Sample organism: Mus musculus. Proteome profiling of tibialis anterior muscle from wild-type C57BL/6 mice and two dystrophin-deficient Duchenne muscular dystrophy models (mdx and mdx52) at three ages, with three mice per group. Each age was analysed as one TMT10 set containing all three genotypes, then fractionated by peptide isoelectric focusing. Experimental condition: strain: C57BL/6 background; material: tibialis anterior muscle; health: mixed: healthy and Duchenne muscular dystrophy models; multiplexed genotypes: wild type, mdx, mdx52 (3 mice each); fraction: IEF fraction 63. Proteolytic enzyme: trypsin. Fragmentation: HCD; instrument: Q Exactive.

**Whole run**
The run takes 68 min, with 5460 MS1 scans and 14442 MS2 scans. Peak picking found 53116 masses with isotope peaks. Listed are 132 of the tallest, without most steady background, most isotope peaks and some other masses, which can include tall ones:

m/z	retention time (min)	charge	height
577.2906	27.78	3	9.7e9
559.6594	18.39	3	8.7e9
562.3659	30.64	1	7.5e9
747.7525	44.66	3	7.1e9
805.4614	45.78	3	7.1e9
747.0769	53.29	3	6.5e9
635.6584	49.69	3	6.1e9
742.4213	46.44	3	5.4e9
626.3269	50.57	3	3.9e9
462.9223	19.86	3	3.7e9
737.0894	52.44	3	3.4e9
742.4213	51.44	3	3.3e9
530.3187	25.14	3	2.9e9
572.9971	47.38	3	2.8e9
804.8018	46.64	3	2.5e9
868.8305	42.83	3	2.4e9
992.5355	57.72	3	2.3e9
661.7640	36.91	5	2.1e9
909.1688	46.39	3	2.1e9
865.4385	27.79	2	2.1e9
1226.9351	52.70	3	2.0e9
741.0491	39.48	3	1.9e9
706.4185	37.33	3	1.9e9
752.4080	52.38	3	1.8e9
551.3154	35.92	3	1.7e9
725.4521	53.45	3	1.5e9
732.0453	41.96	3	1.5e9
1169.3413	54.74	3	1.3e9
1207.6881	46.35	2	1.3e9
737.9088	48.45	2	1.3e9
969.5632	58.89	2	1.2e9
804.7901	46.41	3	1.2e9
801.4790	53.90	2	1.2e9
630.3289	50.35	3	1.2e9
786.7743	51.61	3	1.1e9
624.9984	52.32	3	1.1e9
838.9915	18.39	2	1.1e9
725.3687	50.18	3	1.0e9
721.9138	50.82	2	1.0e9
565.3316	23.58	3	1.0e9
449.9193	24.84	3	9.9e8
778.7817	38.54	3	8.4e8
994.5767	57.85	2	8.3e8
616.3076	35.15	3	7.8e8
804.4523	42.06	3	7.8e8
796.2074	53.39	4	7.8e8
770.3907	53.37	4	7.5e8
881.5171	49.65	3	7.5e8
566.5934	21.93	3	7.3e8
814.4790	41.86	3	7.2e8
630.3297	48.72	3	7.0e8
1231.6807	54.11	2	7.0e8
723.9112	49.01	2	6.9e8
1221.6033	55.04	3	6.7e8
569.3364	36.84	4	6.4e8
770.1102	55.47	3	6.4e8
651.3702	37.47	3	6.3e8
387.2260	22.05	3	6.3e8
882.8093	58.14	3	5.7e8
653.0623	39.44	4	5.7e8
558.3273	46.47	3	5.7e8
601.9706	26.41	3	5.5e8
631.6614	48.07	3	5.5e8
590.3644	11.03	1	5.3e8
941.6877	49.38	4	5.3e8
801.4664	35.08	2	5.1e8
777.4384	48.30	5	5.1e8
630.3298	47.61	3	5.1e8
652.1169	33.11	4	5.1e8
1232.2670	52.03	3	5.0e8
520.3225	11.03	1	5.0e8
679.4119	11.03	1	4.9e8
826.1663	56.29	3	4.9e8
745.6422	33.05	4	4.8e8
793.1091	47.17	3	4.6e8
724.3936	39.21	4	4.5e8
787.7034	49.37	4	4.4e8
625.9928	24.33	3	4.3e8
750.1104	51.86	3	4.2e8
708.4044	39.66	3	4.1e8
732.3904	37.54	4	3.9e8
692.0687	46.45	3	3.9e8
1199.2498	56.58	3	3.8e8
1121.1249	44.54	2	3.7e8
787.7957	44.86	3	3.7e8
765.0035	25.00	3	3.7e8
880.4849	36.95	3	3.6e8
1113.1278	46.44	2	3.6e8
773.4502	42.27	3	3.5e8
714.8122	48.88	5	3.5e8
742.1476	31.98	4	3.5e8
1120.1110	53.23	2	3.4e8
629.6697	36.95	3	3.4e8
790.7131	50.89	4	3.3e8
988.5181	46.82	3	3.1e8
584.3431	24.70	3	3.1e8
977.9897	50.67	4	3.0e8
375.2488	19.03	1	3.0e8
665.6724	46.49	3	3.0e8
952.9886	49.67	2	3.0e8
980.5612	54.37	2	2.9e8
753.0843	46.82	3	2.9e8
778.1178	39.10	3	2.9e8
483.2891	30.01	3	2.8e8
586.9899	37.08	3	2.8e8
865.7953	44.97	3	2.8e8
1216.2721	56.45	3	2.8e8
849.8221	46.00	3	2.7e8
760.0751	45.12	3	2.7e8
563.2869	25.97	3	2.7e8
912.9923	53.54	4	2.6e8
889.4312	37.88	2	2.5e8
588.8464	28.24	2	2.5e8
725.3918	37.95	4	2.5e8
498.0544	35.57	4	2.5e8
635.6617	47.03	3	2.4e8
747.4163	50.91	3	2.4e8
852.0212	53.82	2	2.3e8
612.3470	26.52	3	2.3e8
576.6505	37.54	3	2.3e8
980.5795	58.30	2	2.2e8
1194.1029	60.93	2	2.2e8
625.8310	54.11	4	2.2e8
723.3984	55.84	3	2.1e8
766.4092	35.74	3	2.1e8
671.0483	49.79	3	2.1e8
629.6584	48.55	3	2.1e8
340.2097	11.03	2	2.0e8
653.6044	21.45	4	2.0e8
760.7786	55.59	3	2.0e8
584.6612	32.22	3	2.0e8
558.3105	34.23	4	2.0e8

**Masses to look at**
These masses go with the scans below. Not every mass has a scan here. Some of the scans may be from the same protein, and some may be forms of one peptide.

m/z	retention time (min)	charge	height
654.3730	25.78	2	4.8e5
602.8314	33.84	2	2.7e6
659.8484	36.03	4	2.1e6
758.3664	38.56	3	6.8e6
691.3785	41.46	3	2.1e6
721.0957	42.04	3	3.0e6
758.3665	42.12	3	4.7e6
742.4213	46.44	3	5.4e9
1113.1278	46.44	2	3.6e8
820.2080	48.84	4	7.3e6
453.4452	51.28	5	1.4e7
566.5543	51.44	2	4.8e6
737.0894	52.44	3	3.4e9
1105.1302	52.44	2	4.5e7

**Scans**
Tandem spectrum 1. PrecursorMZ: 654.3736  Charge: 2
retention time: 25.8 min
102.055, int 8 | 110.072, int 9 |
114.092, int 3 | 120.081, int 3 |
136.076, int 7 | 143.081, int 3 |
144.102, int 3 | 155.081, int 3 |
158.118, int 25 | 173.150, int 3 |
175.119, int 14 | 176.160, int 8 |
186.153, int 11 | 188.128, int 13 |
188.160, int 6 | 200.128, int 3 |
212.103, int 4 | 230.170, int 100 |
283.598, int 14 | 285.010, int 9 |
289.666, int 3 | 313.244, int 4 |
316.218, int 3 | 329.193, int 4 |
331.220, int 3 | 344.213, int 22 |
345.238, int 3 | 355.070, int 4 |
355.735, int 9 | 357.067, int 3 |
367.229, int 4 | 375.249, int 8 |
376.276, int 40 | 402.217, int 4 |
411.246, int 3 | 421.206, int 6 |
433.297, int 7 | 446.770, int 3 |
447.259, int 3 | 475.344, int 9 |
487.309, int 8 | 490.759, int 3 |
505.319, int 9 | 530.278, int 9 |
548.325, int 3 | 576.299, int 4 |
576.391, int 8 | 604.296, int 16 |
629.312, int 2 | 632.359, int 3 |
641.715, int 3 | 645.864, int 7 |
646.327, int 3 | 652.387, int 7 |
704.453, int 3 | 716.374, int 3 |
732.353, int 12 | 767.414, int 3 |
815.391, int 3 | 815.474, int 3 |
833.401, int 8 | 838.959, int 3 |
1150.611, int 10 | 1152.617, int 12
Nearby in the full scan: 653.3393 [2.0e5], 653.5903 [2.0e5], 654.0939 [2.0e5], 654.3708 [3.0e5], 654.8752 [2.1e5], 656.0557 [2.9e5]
Best hit: [TMT6plex]-NMEQTVK[TMT6plex] (prob. 0.98)
Source protein: Myosin-4 (Myh4, Q5SX39) (or a close relative)
Marked peaks: {"imm(E)": 102.055, "cleaved tag": 230.170, "a1": 316.218, "b1": 344.213, "y1": 376.276, "a2": 447.259, "y2": 475.344, "a3": 576.299, "y3": 576.391, "b3": 604.296, "parent-NH3 2+": 645.864, "y4": 704.453, "b4": 732.353, "b5-H2O": 815.391, "y5-H2O": 815.474, "b5": 833.401}

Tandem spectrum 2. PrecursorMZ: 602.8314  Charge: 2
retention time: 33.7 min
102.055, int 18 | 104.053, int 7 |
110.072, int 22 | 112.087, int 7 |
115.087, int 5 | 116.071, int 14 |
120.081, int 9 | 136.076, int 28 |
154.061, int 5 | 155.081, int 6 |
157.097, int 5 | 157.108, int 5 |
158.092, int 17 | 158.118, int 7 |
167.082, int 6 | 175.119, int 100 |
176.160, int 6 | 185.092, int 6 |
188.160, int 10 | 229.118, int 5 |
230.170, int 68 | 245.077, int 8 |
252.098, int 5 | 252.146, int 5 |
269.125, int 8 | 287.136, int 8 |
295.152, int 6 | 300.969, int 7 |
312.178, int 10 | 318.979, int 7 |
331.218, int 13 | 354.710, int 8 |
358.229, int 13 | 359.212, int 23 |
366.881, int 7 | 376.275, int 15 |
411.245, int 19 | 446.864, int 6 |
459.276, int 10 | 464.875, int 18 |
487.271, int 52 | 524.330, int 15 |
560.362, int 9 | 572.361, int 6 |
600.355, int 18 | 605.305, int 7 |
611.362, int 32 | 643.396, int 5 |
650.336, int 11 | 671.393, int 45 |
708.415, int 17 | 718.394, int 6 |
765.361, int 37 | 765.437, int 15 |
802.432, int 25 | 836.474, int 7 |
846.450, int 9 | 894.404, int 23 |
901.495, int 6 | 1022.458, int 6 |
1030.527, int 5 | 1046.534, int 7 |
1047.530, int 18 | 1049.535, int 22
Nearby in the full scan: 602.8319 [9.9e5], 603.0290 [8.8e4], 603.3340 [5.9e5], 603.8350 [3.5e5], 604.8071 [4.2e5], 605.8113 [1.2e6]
Best hit: [TMT6plex]-EQLAMVER (prob. 0.99)
Source protein: Myosin-4 (Myh4, Q5SX39) (or a close relative)
Marked peaks: {"imm(E)": 102.055, "imm(M)": 104.053, "imm(R-NH3)": 112.087, "y1-H2O": 157.108, "y1-NH3": 158.092, "y1": 175.119, "cleaved tag": 230.170, "y2-NH3": 287.136, "a1": 331.218, "b1": 359.212, "a2": 459.276, "b2": 487.271, "a3": 572.361, "b3": 600.355, "y5": 605.305, "a4": 643.396, "b4": 671.393, "y6": 718.394, "b5": 802.432, "y7": 846.450, "b6": 901.495}

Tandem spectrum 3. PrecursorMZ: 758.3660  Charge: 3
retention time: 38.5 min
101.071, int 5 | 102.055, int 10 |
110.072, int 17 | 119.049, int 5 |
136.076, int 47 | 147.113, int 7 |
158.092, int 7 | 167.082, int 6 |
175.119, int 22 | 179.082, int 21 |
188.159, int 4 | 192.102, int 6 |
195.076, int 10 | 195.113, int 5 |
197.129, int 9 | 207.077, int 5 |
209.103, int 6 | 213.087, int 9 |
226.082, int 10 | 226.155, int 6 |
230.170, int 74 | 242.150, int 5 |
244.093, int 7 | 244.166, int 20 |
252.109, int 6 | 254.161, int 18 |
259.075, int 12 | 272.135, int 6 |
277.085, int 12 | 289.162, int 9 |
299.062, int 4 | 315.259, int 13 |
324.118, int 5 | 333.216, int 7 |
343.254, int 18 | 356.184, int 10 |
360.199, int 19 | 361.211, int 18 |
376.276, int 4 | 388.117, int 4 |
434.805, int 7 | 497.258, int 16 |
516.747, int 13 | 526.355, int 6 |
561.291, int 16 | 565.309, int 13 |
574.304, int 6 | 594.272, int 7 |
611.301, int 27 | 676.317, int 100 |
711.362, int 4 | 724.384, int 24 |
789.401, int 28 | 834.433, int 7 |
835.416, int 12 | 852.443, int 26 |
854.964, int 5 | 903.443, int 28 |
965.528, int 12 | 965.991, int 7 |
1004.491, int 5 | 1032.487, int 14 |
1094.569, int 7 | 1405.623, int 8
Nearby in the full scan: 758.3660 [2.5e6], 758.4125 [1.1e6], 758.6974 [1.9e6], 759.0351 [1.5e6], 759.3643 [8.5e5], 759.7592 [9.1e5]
Best hit: [TMT6plex]-ME[Methyl]GDLNEM[Oxidation]EIQLNHANR (prob. 0.85)
Source protein: Myosin-4 (Myh4, Q5SX39) (or a close relative)
Marked peaks: {"imm(Q)": 101.071, "imm(E)": 102.055, "imm(H)": 110.072, "y1-NH3": 158.092, "y1": 175.119, "internal-HA": 209.103, "internal-NE-H2O": 226.082, "cleaved tag": 230.170, "internal-IQ": 242.150, "internal-NE": 244.093, "internal-NH": 252.109, "internal-EM[Oxidation]-H2O": 259.075, "y2-NH3": 272.135, "internal-EM[Oxidation]": 277.085, "y2": 289.162, "a1": 333.216, "y3": 360.199, "b1": 361.211, "y4": 497.258, "b3": 561.291, "y5-NH3": 594.272, "y5": 611.301, "b4": 676.317, "y6": 724.384, "b5": 789.401, "y7-NH3": 835.416, "y7": 852.443, "b6": 903.443, "y8": 965.528, "a7": 1004.491, "b7": 1032.487, "y9": 1094.569}

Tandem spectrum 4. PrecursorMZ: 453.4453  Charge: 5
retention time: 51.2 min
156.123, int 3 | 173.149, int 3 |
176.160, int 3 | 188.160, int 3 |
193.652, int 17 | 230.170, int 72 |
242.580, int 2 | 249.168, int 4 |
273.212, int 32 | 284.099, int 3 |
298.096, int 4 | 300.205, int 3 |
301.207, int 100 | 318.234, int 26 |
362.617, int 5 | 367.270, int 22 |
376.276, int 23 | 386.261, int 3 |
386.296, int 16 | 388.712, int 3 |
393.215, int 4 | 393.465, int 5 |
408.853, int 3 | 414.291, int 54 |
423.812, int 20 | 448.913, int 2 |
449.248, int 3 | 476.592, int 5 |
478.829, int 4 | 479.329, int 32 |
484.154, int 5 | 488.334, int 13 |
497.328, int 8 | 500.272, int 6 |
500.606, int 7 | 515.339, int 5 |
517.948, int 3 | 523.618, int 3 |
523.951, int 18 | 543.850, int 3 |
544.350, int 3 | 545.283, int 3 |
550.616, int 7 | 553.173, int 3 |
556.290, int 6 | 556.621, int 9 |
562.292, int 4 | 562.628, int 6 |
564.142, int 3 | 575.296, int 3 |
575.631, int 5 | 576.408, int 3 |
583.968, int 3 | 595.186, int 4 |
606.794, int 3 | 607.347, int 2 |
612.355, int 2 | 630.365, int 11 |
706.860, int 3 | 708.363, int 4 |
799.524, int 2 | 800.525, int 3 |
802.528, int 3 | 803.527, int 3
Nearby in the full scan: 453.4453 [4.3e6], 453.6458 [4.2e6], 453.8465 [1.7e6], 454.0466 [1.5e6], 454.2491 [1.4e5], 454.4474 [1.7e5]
Best hit: [TMT6plex]-AITDAAM[Oxidation]MAEELK[TMT6plex]K[TMT6plex] with a calcium ion in place of two protons (+37.947 Da) (unlocalised) (prob. 0.45); or [TMT6plex]-AITDAAMM[Oxidation]AEELK[TMT6plex]K[TMT6plex] plus a calcium ion in place of two protons (+37.947 Da), site not determined (prob. 0.45)
Too few site-determining ions to place the modification firmly.
Source protein: Myosin-4 (Myh4, Q5SX39) (or a close relative)
Marked peaks, assuming the first: {"cleaved tag": 230.170, "a1": 273.212, "b1": 301.207, "y2 2+": 367.270, "y1": 376.276, "a2": 386.296, "b2": 414.291, "y3 2+": 423.812, "y7 3+": 448.913, "y7 3+ 13C": 449.248, "y4-H2O 2+": 479.329, "y4 2+": 488.334, "b3-H2O": 497.328, "b3": 515.339, "y10 3+": 545.283, "y6 2+": 607.347, "b4-H2O": 612.355, "b4": 630.365}

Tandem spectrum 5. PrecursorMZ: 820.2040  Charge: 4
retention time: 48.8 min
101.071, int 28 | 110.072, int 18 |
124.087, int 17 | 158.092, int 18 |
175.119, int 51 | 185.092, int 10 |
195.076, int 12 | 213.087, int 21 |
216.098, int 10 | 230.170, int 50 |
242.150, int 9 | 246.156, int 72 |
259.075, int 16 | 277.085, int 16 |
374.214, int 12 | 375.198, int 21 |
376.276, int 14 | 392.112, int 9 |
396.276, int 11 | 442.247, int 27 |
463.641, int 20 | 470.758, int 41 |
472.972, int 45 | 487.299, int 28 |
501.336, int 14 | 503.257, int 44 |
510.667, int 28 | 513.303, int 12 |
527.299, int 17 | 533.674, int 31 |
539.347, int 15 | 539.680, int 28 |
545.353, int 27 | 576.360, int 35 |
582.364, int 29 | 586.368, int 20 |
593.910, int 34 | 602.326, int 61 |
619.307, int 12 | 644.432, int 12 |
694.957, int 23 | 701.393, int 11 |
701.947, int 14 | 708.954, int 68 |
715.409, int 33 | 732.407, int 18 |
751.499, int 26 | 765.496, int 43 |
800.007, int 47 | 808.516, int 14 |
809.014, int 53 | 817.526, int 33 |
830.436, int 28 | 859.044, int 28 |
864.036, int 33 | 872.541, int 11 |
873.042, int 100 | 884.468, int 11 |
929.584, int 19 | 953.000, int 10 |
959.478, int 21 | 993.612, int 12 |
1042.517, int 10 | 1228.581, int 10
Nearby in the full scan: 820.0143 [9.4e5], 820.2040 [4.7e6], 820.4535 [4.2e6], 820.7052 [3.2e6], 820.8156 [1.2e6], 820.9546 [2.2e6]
Best hit: unassigned

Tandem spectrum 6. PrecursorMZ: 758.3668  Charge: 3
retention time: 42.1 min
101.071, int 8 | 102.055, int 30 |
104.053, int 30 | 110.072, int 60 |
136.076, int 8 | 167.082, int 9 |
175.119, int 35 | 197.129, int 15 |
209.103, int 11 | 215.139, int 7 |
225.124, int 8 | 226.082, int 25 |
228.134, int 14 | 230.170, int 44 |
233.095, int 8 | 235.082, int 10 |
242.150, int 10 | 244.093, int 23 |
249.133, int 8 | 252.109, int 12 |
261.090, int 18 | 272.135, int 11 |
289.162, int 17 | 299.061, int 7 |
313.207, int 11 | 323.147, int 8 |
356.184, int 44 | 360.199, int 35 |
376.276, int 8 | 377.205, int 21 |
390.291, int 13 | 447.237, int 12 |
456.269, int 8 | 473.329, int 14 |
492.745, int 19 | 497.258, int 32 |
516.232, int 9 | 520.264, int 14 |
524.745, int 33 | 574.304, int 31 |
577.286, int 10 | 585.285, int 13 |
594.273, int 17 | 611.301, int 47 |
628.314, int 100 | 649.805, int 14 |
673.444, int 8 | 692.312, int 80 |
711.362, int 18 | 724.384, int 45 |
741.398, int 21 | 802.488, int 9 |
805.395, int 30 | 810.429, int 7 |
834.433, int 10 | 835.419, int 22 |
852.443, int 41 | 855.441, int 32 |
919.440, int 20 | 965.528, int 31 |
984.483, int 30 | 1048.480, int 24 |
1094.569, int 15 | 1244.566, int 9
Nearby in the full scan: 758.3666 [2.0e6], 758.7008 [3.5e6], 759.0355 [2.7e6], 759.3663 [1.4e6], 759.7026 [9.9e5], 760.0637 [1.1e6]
Same precursor as scan 3, but 4 min later. A modification may sit on another residue here, which would move the fragments between the two sites. The peaks in common include scan 3's y2, y3, y4, y5, y6, y7, y8 and y9.
Best hit: [TMT6plex]-M[Oxidation]E[Methyl]GDLNEMEIQLNHANR (prob. 0.90)
Source protein: Myosin-4 (Myh4, Q5SX39) (or a close relative)
Marked peaks: {"imm(Q)": 101.071, "imm(E)": 102.055, "imm(M)": 104.053, "imm(H)": 110.072, "y1": 175.119, "internal-HA": 209.103, "internal-NE-H2O": 226.082, "internal-LN": 228.134, "cleaved tag": 230.170, "internal-EM-CO": 233.095, "internal-IQ": 242.150, "internal-NE": 244.093, "y4 2+": 249.133, "internal-NH": 252.109, "internal-EM": 261.090, "y2-NH3": 272.135, "y2": 289.162, "internal-NHA": 323.147, "y3": 360.199, "b1": 377.205, "b2-CH4SO": 456.269, "y4": 497.258, "b2": 520.264, "b3": 577.286, "y5-NH3": 594.273, "y5": 611.301, "b4-CH4SO": 628.314, "b4": 692.312, "y6": 724.384, "b5-CH4SO": 741.398, "b5": 805.395, "y7-NH3": 835.419, "y7": 852.443, "b6-CH4SO": 855.441, "b6": 919.440, "y8": 965.528, "b7-CH4SO": 984.483, "b7": 1048.480, "y9": 1094.569, "b9-CH4SO": 1244.566}

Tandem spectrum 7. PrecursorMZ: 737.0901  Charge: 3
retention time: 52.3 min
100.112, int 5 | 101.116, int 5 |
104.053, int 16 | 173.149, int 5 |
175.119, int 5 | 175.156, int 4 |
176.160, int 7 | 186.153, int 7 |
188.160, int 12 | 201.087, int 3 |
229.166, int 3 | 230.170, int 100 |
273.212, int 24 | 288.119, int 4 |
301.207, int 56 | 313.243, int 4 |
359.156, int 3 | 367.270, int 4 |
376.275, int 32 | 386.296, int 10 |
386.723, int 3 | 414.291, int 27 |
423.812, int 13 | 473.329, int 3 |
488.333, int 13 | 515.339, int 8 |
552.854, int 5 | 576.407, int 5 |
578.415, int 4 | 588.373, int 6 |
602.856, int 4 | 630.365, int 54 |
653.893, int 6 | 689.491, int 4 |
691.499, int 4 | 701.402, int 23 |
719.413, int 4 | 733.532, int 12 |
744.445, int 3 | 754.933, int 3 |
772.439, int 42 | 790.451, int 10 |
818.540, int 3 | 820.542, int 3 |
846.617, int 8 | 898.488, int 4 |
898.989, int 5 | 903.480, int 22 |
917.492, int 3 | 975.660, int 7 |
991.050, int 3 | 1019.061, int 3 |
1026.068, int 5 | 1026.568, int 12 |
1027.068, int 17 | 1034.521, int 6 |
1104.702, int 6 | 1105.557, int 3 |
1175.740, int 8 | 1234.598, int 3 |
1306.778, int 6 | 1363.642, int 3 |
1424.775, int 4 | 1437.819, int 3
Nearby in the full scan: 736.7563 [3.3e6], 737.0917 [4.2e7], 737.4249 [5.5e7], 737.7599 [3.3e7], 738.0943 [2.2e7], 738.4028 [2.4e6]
Best hit: [TMT6plex]-AITDAAMMAEELK[TMT6plex]K[TMT6plex] (prob. 0.99)
Source protein: Myosin-4 (Myh4, Q5SX39) (or a close relative)
Marked peaks: {"imm(M)": 104.053, "internal-AE": 201.087, "cleaved tag": 230.170, "a1": 273.212, "internal-TDA": 288.119, "b1": 301.207, "internal-TDAA": 359.156, "y2 2+": 367.270, "y1": 376.275, "a2": 386.296, "b2": 414.291, "y3 2+": 423.812, "y4 2+": 488.333, "b3": 515.339, "y5 2+": 552.854, "y6 2+": 588.373, "b4": 630.365, "y7 2+": 653.893, "b5": 701.402, "y8 2+": 719.413, "y2": 733.532, "a6": 744.445, "y9 2+": 754.933, "b6": 772.439, "y10 2+": 790.451, "y3": 846.617, "y12 2+": 898.488, "y12 2+ 13C": 898.989, "b7": 903.480, "b13 2+": 917.492, "y4": 975.660, "b8": 1034.521, "y5": 1104.702, "b9": 1105.557, "y6": 1175.740, "b10": 1234.598, "y7": 1306.778, "b11": 1363.642, "y8": 1437.819}

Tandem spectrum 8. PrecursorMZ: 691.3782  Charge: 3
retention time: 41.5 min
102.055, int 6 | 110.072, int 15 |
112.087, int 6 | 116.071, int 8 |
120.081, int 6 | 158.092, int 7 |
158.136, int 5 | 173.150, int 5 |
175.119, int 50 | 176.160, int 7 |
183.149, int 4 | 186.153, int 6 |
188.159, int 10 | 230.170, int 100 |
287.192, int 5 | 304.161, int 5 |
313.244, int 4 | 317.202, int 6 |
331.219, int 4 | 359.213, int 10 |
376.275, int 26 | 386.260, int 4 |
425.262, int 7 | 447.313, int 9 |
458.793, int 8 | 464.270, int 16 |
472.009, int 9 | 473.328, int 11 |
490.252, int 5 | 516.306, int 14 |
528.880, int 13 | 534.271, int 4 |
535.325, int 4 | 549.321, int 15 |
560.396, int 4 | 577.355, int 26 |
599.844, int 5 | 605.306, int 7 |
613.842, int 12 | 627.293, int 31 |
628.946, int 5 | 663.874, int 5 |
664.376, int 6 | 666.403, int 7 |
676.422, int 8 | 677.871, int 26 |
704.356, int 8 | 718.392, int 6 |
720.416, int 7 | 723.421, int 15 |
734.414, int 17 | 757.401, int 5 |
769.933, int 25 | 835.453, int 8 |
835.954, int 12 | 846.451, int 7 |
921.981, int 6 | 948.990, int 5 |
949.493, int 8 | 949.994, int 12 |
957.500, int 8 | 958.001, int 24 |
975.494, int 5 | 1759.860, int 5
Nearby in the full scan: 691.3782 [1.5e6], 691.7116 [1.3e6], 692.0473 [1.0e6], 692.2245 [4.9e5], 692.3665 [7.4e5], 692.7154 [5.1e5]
Best hit: [TMT6plex]-GQD[Dehydrated]DLK[TMT6plex]EQLAMVER (prob. 0.45); or [TMT6plex]-GQDD[Dehydrated]LK[TMT6plex]EQLAMVER (prob. 0.45)
Too few site-determining ions to place the modification firmly.
Source protein: Myosin-4 (Myh4, Q5SX39)
Marked peaks, assuming the first: {"imm(E)": 102.055, "imm(R-NH3)": 112.087, "y1-NH3": 158.092, "y1": 175.119, "cleaved tag": 230.170, "b1": 287.192, "y2": 304.161, "y4": 534.271, "b6 2+": 549.321, "y5": 605.306, "b7 2+": 613.842, "b4": 627.293, "b8 2+": 677.871, "y6": 718.392, "y10 2+": 723.421, "b9 2+": 734.414, "b10 2+": 769.933, "b11 2+": 835.453, "b11 2+ 13C": 835.954, "y7": 846.451, "y8": 975.494}

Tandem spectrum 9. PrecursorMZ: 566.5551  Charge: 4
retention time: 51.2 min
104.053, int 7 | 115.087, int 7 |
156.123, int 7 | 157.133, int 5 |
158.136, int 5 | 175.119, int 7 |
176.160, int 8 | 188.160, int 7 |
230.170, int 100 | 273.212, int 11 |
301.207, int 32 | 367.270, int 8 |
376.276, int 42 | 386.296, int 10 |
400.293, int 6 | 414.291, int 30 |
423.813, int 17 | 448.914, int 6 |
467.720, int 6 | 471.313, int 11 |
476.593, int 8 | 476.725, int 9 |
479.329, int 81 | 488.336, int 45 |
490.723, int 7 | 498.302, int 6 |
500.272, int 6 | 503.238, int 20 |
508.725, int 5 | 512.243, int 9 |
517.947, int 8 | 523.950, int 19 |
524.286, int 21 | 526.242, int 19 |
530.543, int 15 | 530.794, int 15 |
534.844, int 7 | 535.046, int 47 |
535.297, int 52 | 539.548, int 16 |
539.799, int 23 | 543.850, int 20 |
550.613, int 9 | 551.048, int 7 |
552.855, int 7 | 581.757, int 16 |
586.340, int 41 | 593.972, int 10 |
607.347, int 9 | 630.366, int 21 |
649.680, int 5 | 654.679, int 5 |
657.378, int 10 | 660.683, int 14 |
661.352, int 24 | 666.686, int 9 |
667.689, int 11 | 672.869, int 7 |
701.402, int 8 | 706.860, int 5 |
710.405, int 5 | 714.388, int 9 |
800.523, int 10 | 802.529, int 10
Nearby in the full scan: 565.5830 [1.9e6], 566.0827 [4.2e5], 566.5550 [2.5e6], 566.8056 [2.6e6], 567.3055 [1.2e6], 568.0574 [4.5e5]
Relative to scan 7, the neutral mass is about 53.94 Da heavier. Recurring here: that scan's b1, b2, b4, b5, y1, y2 2+, y3 2+ and y4 2+.
Best hit: [TMT6plex]-AITDAAM[Oxidation]MAEELK[TMT6plex]K[TMT6plex] with a calcium ion in place of two protons (+37.947 Da); the site is not settled (prob. 0.80); or [TMT6plex]-AITDAAMM[Oxidation]AEELK[TMT6plex]K[TMT6plex] with a calcium ion in place of two protons (+37.947 Da); the site is not settled (prob. 0.10)
Too few site-determining ions to place the modification firmly.
Source protein: Myosin-4 (Myh4, Q5SX39) (or a close relative)
Marked peaks, assuming the first: {"imm(M)": 104.053, "cleaved tag": 230.170, "a1": 273.212, "b1": 301.207, "y2 2+": 367.270, "y1": 376.276, "a2": 386.296, "b2": 414.291, "y3 2+": 423.813, "y7 3+": 448.914, "y4-H2O 2+": 479.329, "y4 2+": 488.336, "y6 2+": 607.347, "b4": 630.366, "y7 2+": 672.869, "b5": 701.402}

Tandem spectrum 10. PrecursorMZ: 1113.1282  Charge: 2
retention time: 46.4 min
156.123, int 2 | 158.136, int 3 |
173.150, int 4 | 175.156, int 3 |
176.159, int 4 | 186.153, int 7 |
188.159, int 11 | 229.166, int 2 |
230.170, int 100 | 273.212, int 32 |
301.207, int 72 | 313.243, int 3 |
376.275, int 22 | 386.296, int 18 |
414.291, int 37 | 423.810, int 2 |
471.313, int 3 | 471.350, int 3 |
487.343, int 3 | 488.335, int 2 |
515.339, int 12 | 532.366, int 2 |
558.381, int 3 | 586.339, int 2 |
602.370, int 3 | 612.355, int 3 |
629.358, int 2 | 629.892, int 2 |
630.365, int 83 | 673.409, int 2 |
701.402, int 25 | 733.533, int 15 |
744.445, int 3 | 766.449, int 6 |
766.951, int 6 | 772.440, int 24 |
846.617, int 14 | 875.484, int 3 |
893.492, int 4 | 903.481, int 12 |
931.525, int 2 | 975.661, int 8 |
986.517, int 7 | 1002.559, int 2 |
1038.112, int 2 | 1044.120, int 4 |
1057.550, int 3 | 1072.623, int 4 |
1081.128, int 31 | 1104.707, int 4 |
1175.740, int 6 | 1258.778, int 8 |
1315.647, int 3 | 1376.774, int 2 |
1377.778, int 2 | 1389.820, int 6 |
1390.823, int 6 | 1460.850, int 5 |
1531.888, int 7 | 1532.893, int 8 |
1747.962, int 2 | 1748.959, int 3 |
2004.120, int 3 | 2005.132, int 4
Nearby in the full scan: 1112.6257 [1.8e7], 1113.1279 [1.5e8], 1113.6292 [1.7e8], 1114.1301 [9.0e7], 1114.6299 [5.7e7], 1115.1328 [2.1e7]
Relative to scan 7, this peptide measures about 15.99 Da heavier. The peaks in common include scan 7's b6, b7, y1, y2, y3, y4, y5 and y6.
Best hit: [TMT6plex]-AITDAAMM[Oxidation]AEELK[TMT6plex]K[TMT6plex] (prob. 0.95)
Source protein: Myosin-4 (Myh4, Q5SX39) (or a close relative)
Marked peaks: {"cleaved tag": 230.170, "a1": 273.212, "b1": 301.207, "y1": 376.275, "a2": 386.296, "b2": 414.291, "internal-LK[TMT6plex]": 471.350, "a3": 487.343, "b3": 515.339, "a4": 602.370, "b4-H2O": 612.355, "b4": 630.365, "a5": 673.409, "b5": 701.402, "y2": 733.533, "a6": 744.445, "b6": 772.440, "y3": 846.617, "a7": 875.484, "b7": 903.481, "y4": 975.661, "b8-CH4SO": 986.517, "b9-CH4SO": 1057.550, "parent-CH4SO 2+": 1081.128, "y5": 1104.707, "y6": 1175.740, "y7-CH4SO": 1258.778, "b11-CH4SO": 1315.647, "y8-CH4SO": 1389.820, "y8-CH4SO 13C": 1390.823, "y9-CH4SO": 1460.850, "y10-CH4SO": 1531.888, "y10-CH4SO 13C": 1532.893, "y12-CH4SO": 1747.962, "y12-CH4SO 13C": 1748.959}

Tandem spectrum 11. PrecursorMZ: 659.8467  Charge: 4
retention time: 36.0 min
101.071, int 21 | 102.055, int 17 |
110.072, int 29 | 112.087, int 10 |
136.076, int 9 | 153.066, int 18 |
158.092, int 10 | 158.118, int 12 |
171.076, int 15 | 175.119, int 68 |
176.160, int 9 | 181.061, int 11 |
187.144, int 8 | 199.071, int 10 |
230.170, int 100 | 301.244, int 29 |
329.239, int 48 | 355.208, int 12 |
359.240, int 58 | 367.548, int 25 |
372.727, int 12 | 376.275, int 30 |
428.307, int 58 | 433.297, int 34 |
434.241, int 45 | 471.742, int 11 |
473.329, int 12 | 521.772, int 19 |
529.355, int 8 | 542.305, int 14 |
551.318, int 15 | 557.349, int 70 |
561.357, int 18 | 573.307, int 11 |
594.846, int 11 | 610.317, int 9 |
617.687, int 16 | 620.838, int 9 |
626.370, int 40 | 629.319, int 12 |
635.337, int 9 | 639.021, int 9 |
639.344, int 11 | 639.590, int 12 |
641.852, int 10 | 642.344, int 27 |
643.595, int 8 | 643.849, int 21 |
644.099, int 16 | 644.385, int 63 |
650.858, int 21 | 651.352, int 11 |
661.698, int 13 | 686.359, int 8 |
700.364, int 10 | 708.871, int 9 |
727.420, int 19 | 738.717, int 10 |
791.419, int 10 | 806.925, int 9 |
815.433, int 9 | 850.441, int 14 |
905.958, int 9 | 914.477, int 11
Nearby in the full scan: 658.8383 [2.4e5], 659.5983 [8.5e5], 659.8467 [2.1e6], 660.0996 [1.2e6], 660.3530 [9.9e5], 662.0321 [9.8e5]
Best hit: [TMT6plex]-VVESM[Oxidation]QSTLDAEIRSRNDAIR as its M+1 isotope (prob. 0.50); or [TMT6plex]-VVESM[Oxidation]QSTLDAEIRSRNDALR as its M+1 isotope (prob. 0.50)
The I/L forms fit the peaks equally well.
Source protein: Myosin-4 (Myh4, Q5SX39) (or a close relative)
Marked peaks, assuming the first: {"imm(Q)": 101.071, "imm(E)": 102.055, "imm(R-NH3)": 112.087, "y1-NH3": 158.092, "y1": 175.119, "cleaved tag": 230.170, "a1": 301.244, "b1": 329.239, "y3": 359.240, "y9 3+": 367.548, "b2": 428.307, "y11 3+": 434.241, "a3": 529.355, "y9-NH3 2+": 542.305, "b3": 557.349, "b4-H2O": 626.370, "y11-H2O 2+": 641.852, "y11-NH3 2+": 642.344, "parent-CH4SO 4+": 643.595, "parent-CH4SO 4+ 13C": 643.849, "parent-CH4SO 4+ 13C2": 644.099, "b4": 644.385, "y11 2+": 650.858, "b5-CH4SO": 727.420, "b5": 791.419, "y14-NH3 2+": 806.925, "y14 2+": 815.433, "y15-NH3 2+": 850.441, "y16-NH3 2+": 914.477}

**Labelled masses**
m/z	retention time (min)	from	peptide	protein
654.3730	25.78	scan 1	[TMT6plex]-NMEQTVK[TMT6plex]	Myh4 (or a close relative)
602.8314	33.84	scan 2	[TMT6plex]-EQLAMVER	Myh4 (or a close relative)
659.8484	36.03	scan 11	[TMT6plex]-VVESM[Oxidation]QSTLDAEIRSRNDAIR as its M+1 isotope (I or L uncertain)	Myh4 (or a close relative)
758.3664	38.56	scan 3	[TMT6plex]-ME[Methyl]GDLNEM[Oxidation]EIQLNHANR	Myh4 (or a close relative)
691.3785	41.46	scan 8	[TMT6plex]-GQD[Dehydrated]DLK[TMT6plex]EQLAMVER (site uncertain)	Myh4
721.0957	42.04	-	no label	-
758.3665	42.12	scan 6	[TMT6plex]-M[Oxidation]E[Methyl]GDLNEMEIQLNHANR	Myh4 (or a close relative)
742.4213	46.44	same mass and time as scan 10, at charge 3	[TMT6plex]-AITDAAMM[Oxidation]AEELK[TMT6plex]K[TMT6plex]	Myh4 (or a close relative)
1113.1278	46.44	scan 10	[TMT6plex]-AITDAAMM[Oxidation]AEELK[TMT6plex]K[TMT6plex]	Myh4 (or a close relative)
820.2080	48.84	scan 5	no label	-
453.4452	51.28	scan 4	[TMT6plex]-AITDAAM[Oxidation]MAEELK[TMT6plex]K[TMT6plex] + a calcium ion in place of two protons (+37.947 Da) (site open) (site uncertain)	Myh4 (or a close relative)
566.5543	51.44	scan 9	[TMT6plex]-AITDAAM[Oxidation]MAEELK[TMT6plex]K[TMT6plex] plus a calcium ion in place of two protons (+37.947 Da), site not determined (site uncertain)	Myh4 (or a close relative)
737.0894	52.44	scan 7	[TMT6plex]-AITDAAMMAEELK[TMT6plex]K[TMT6plex]	Myh4 (or a close relative)
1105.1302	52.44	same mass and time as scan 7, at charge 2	[TMT6plex]-AITDAAMMAEELK[TMT6plex]K[TMT6plex]	Myh4 (or a close relative)

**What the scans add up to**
- Scans 1, 2, 3, 4, 6, 7, 8, 9, 10 and 11: 6 peptides of Myosin-4 (Myh4, Q5SX39). These scans cover residues 1597-1617, 1622-1638, 1667-1680, 1762-1775 and 1789-1795 of its 1939 residues. 5 of the peptides could also come from a close relative.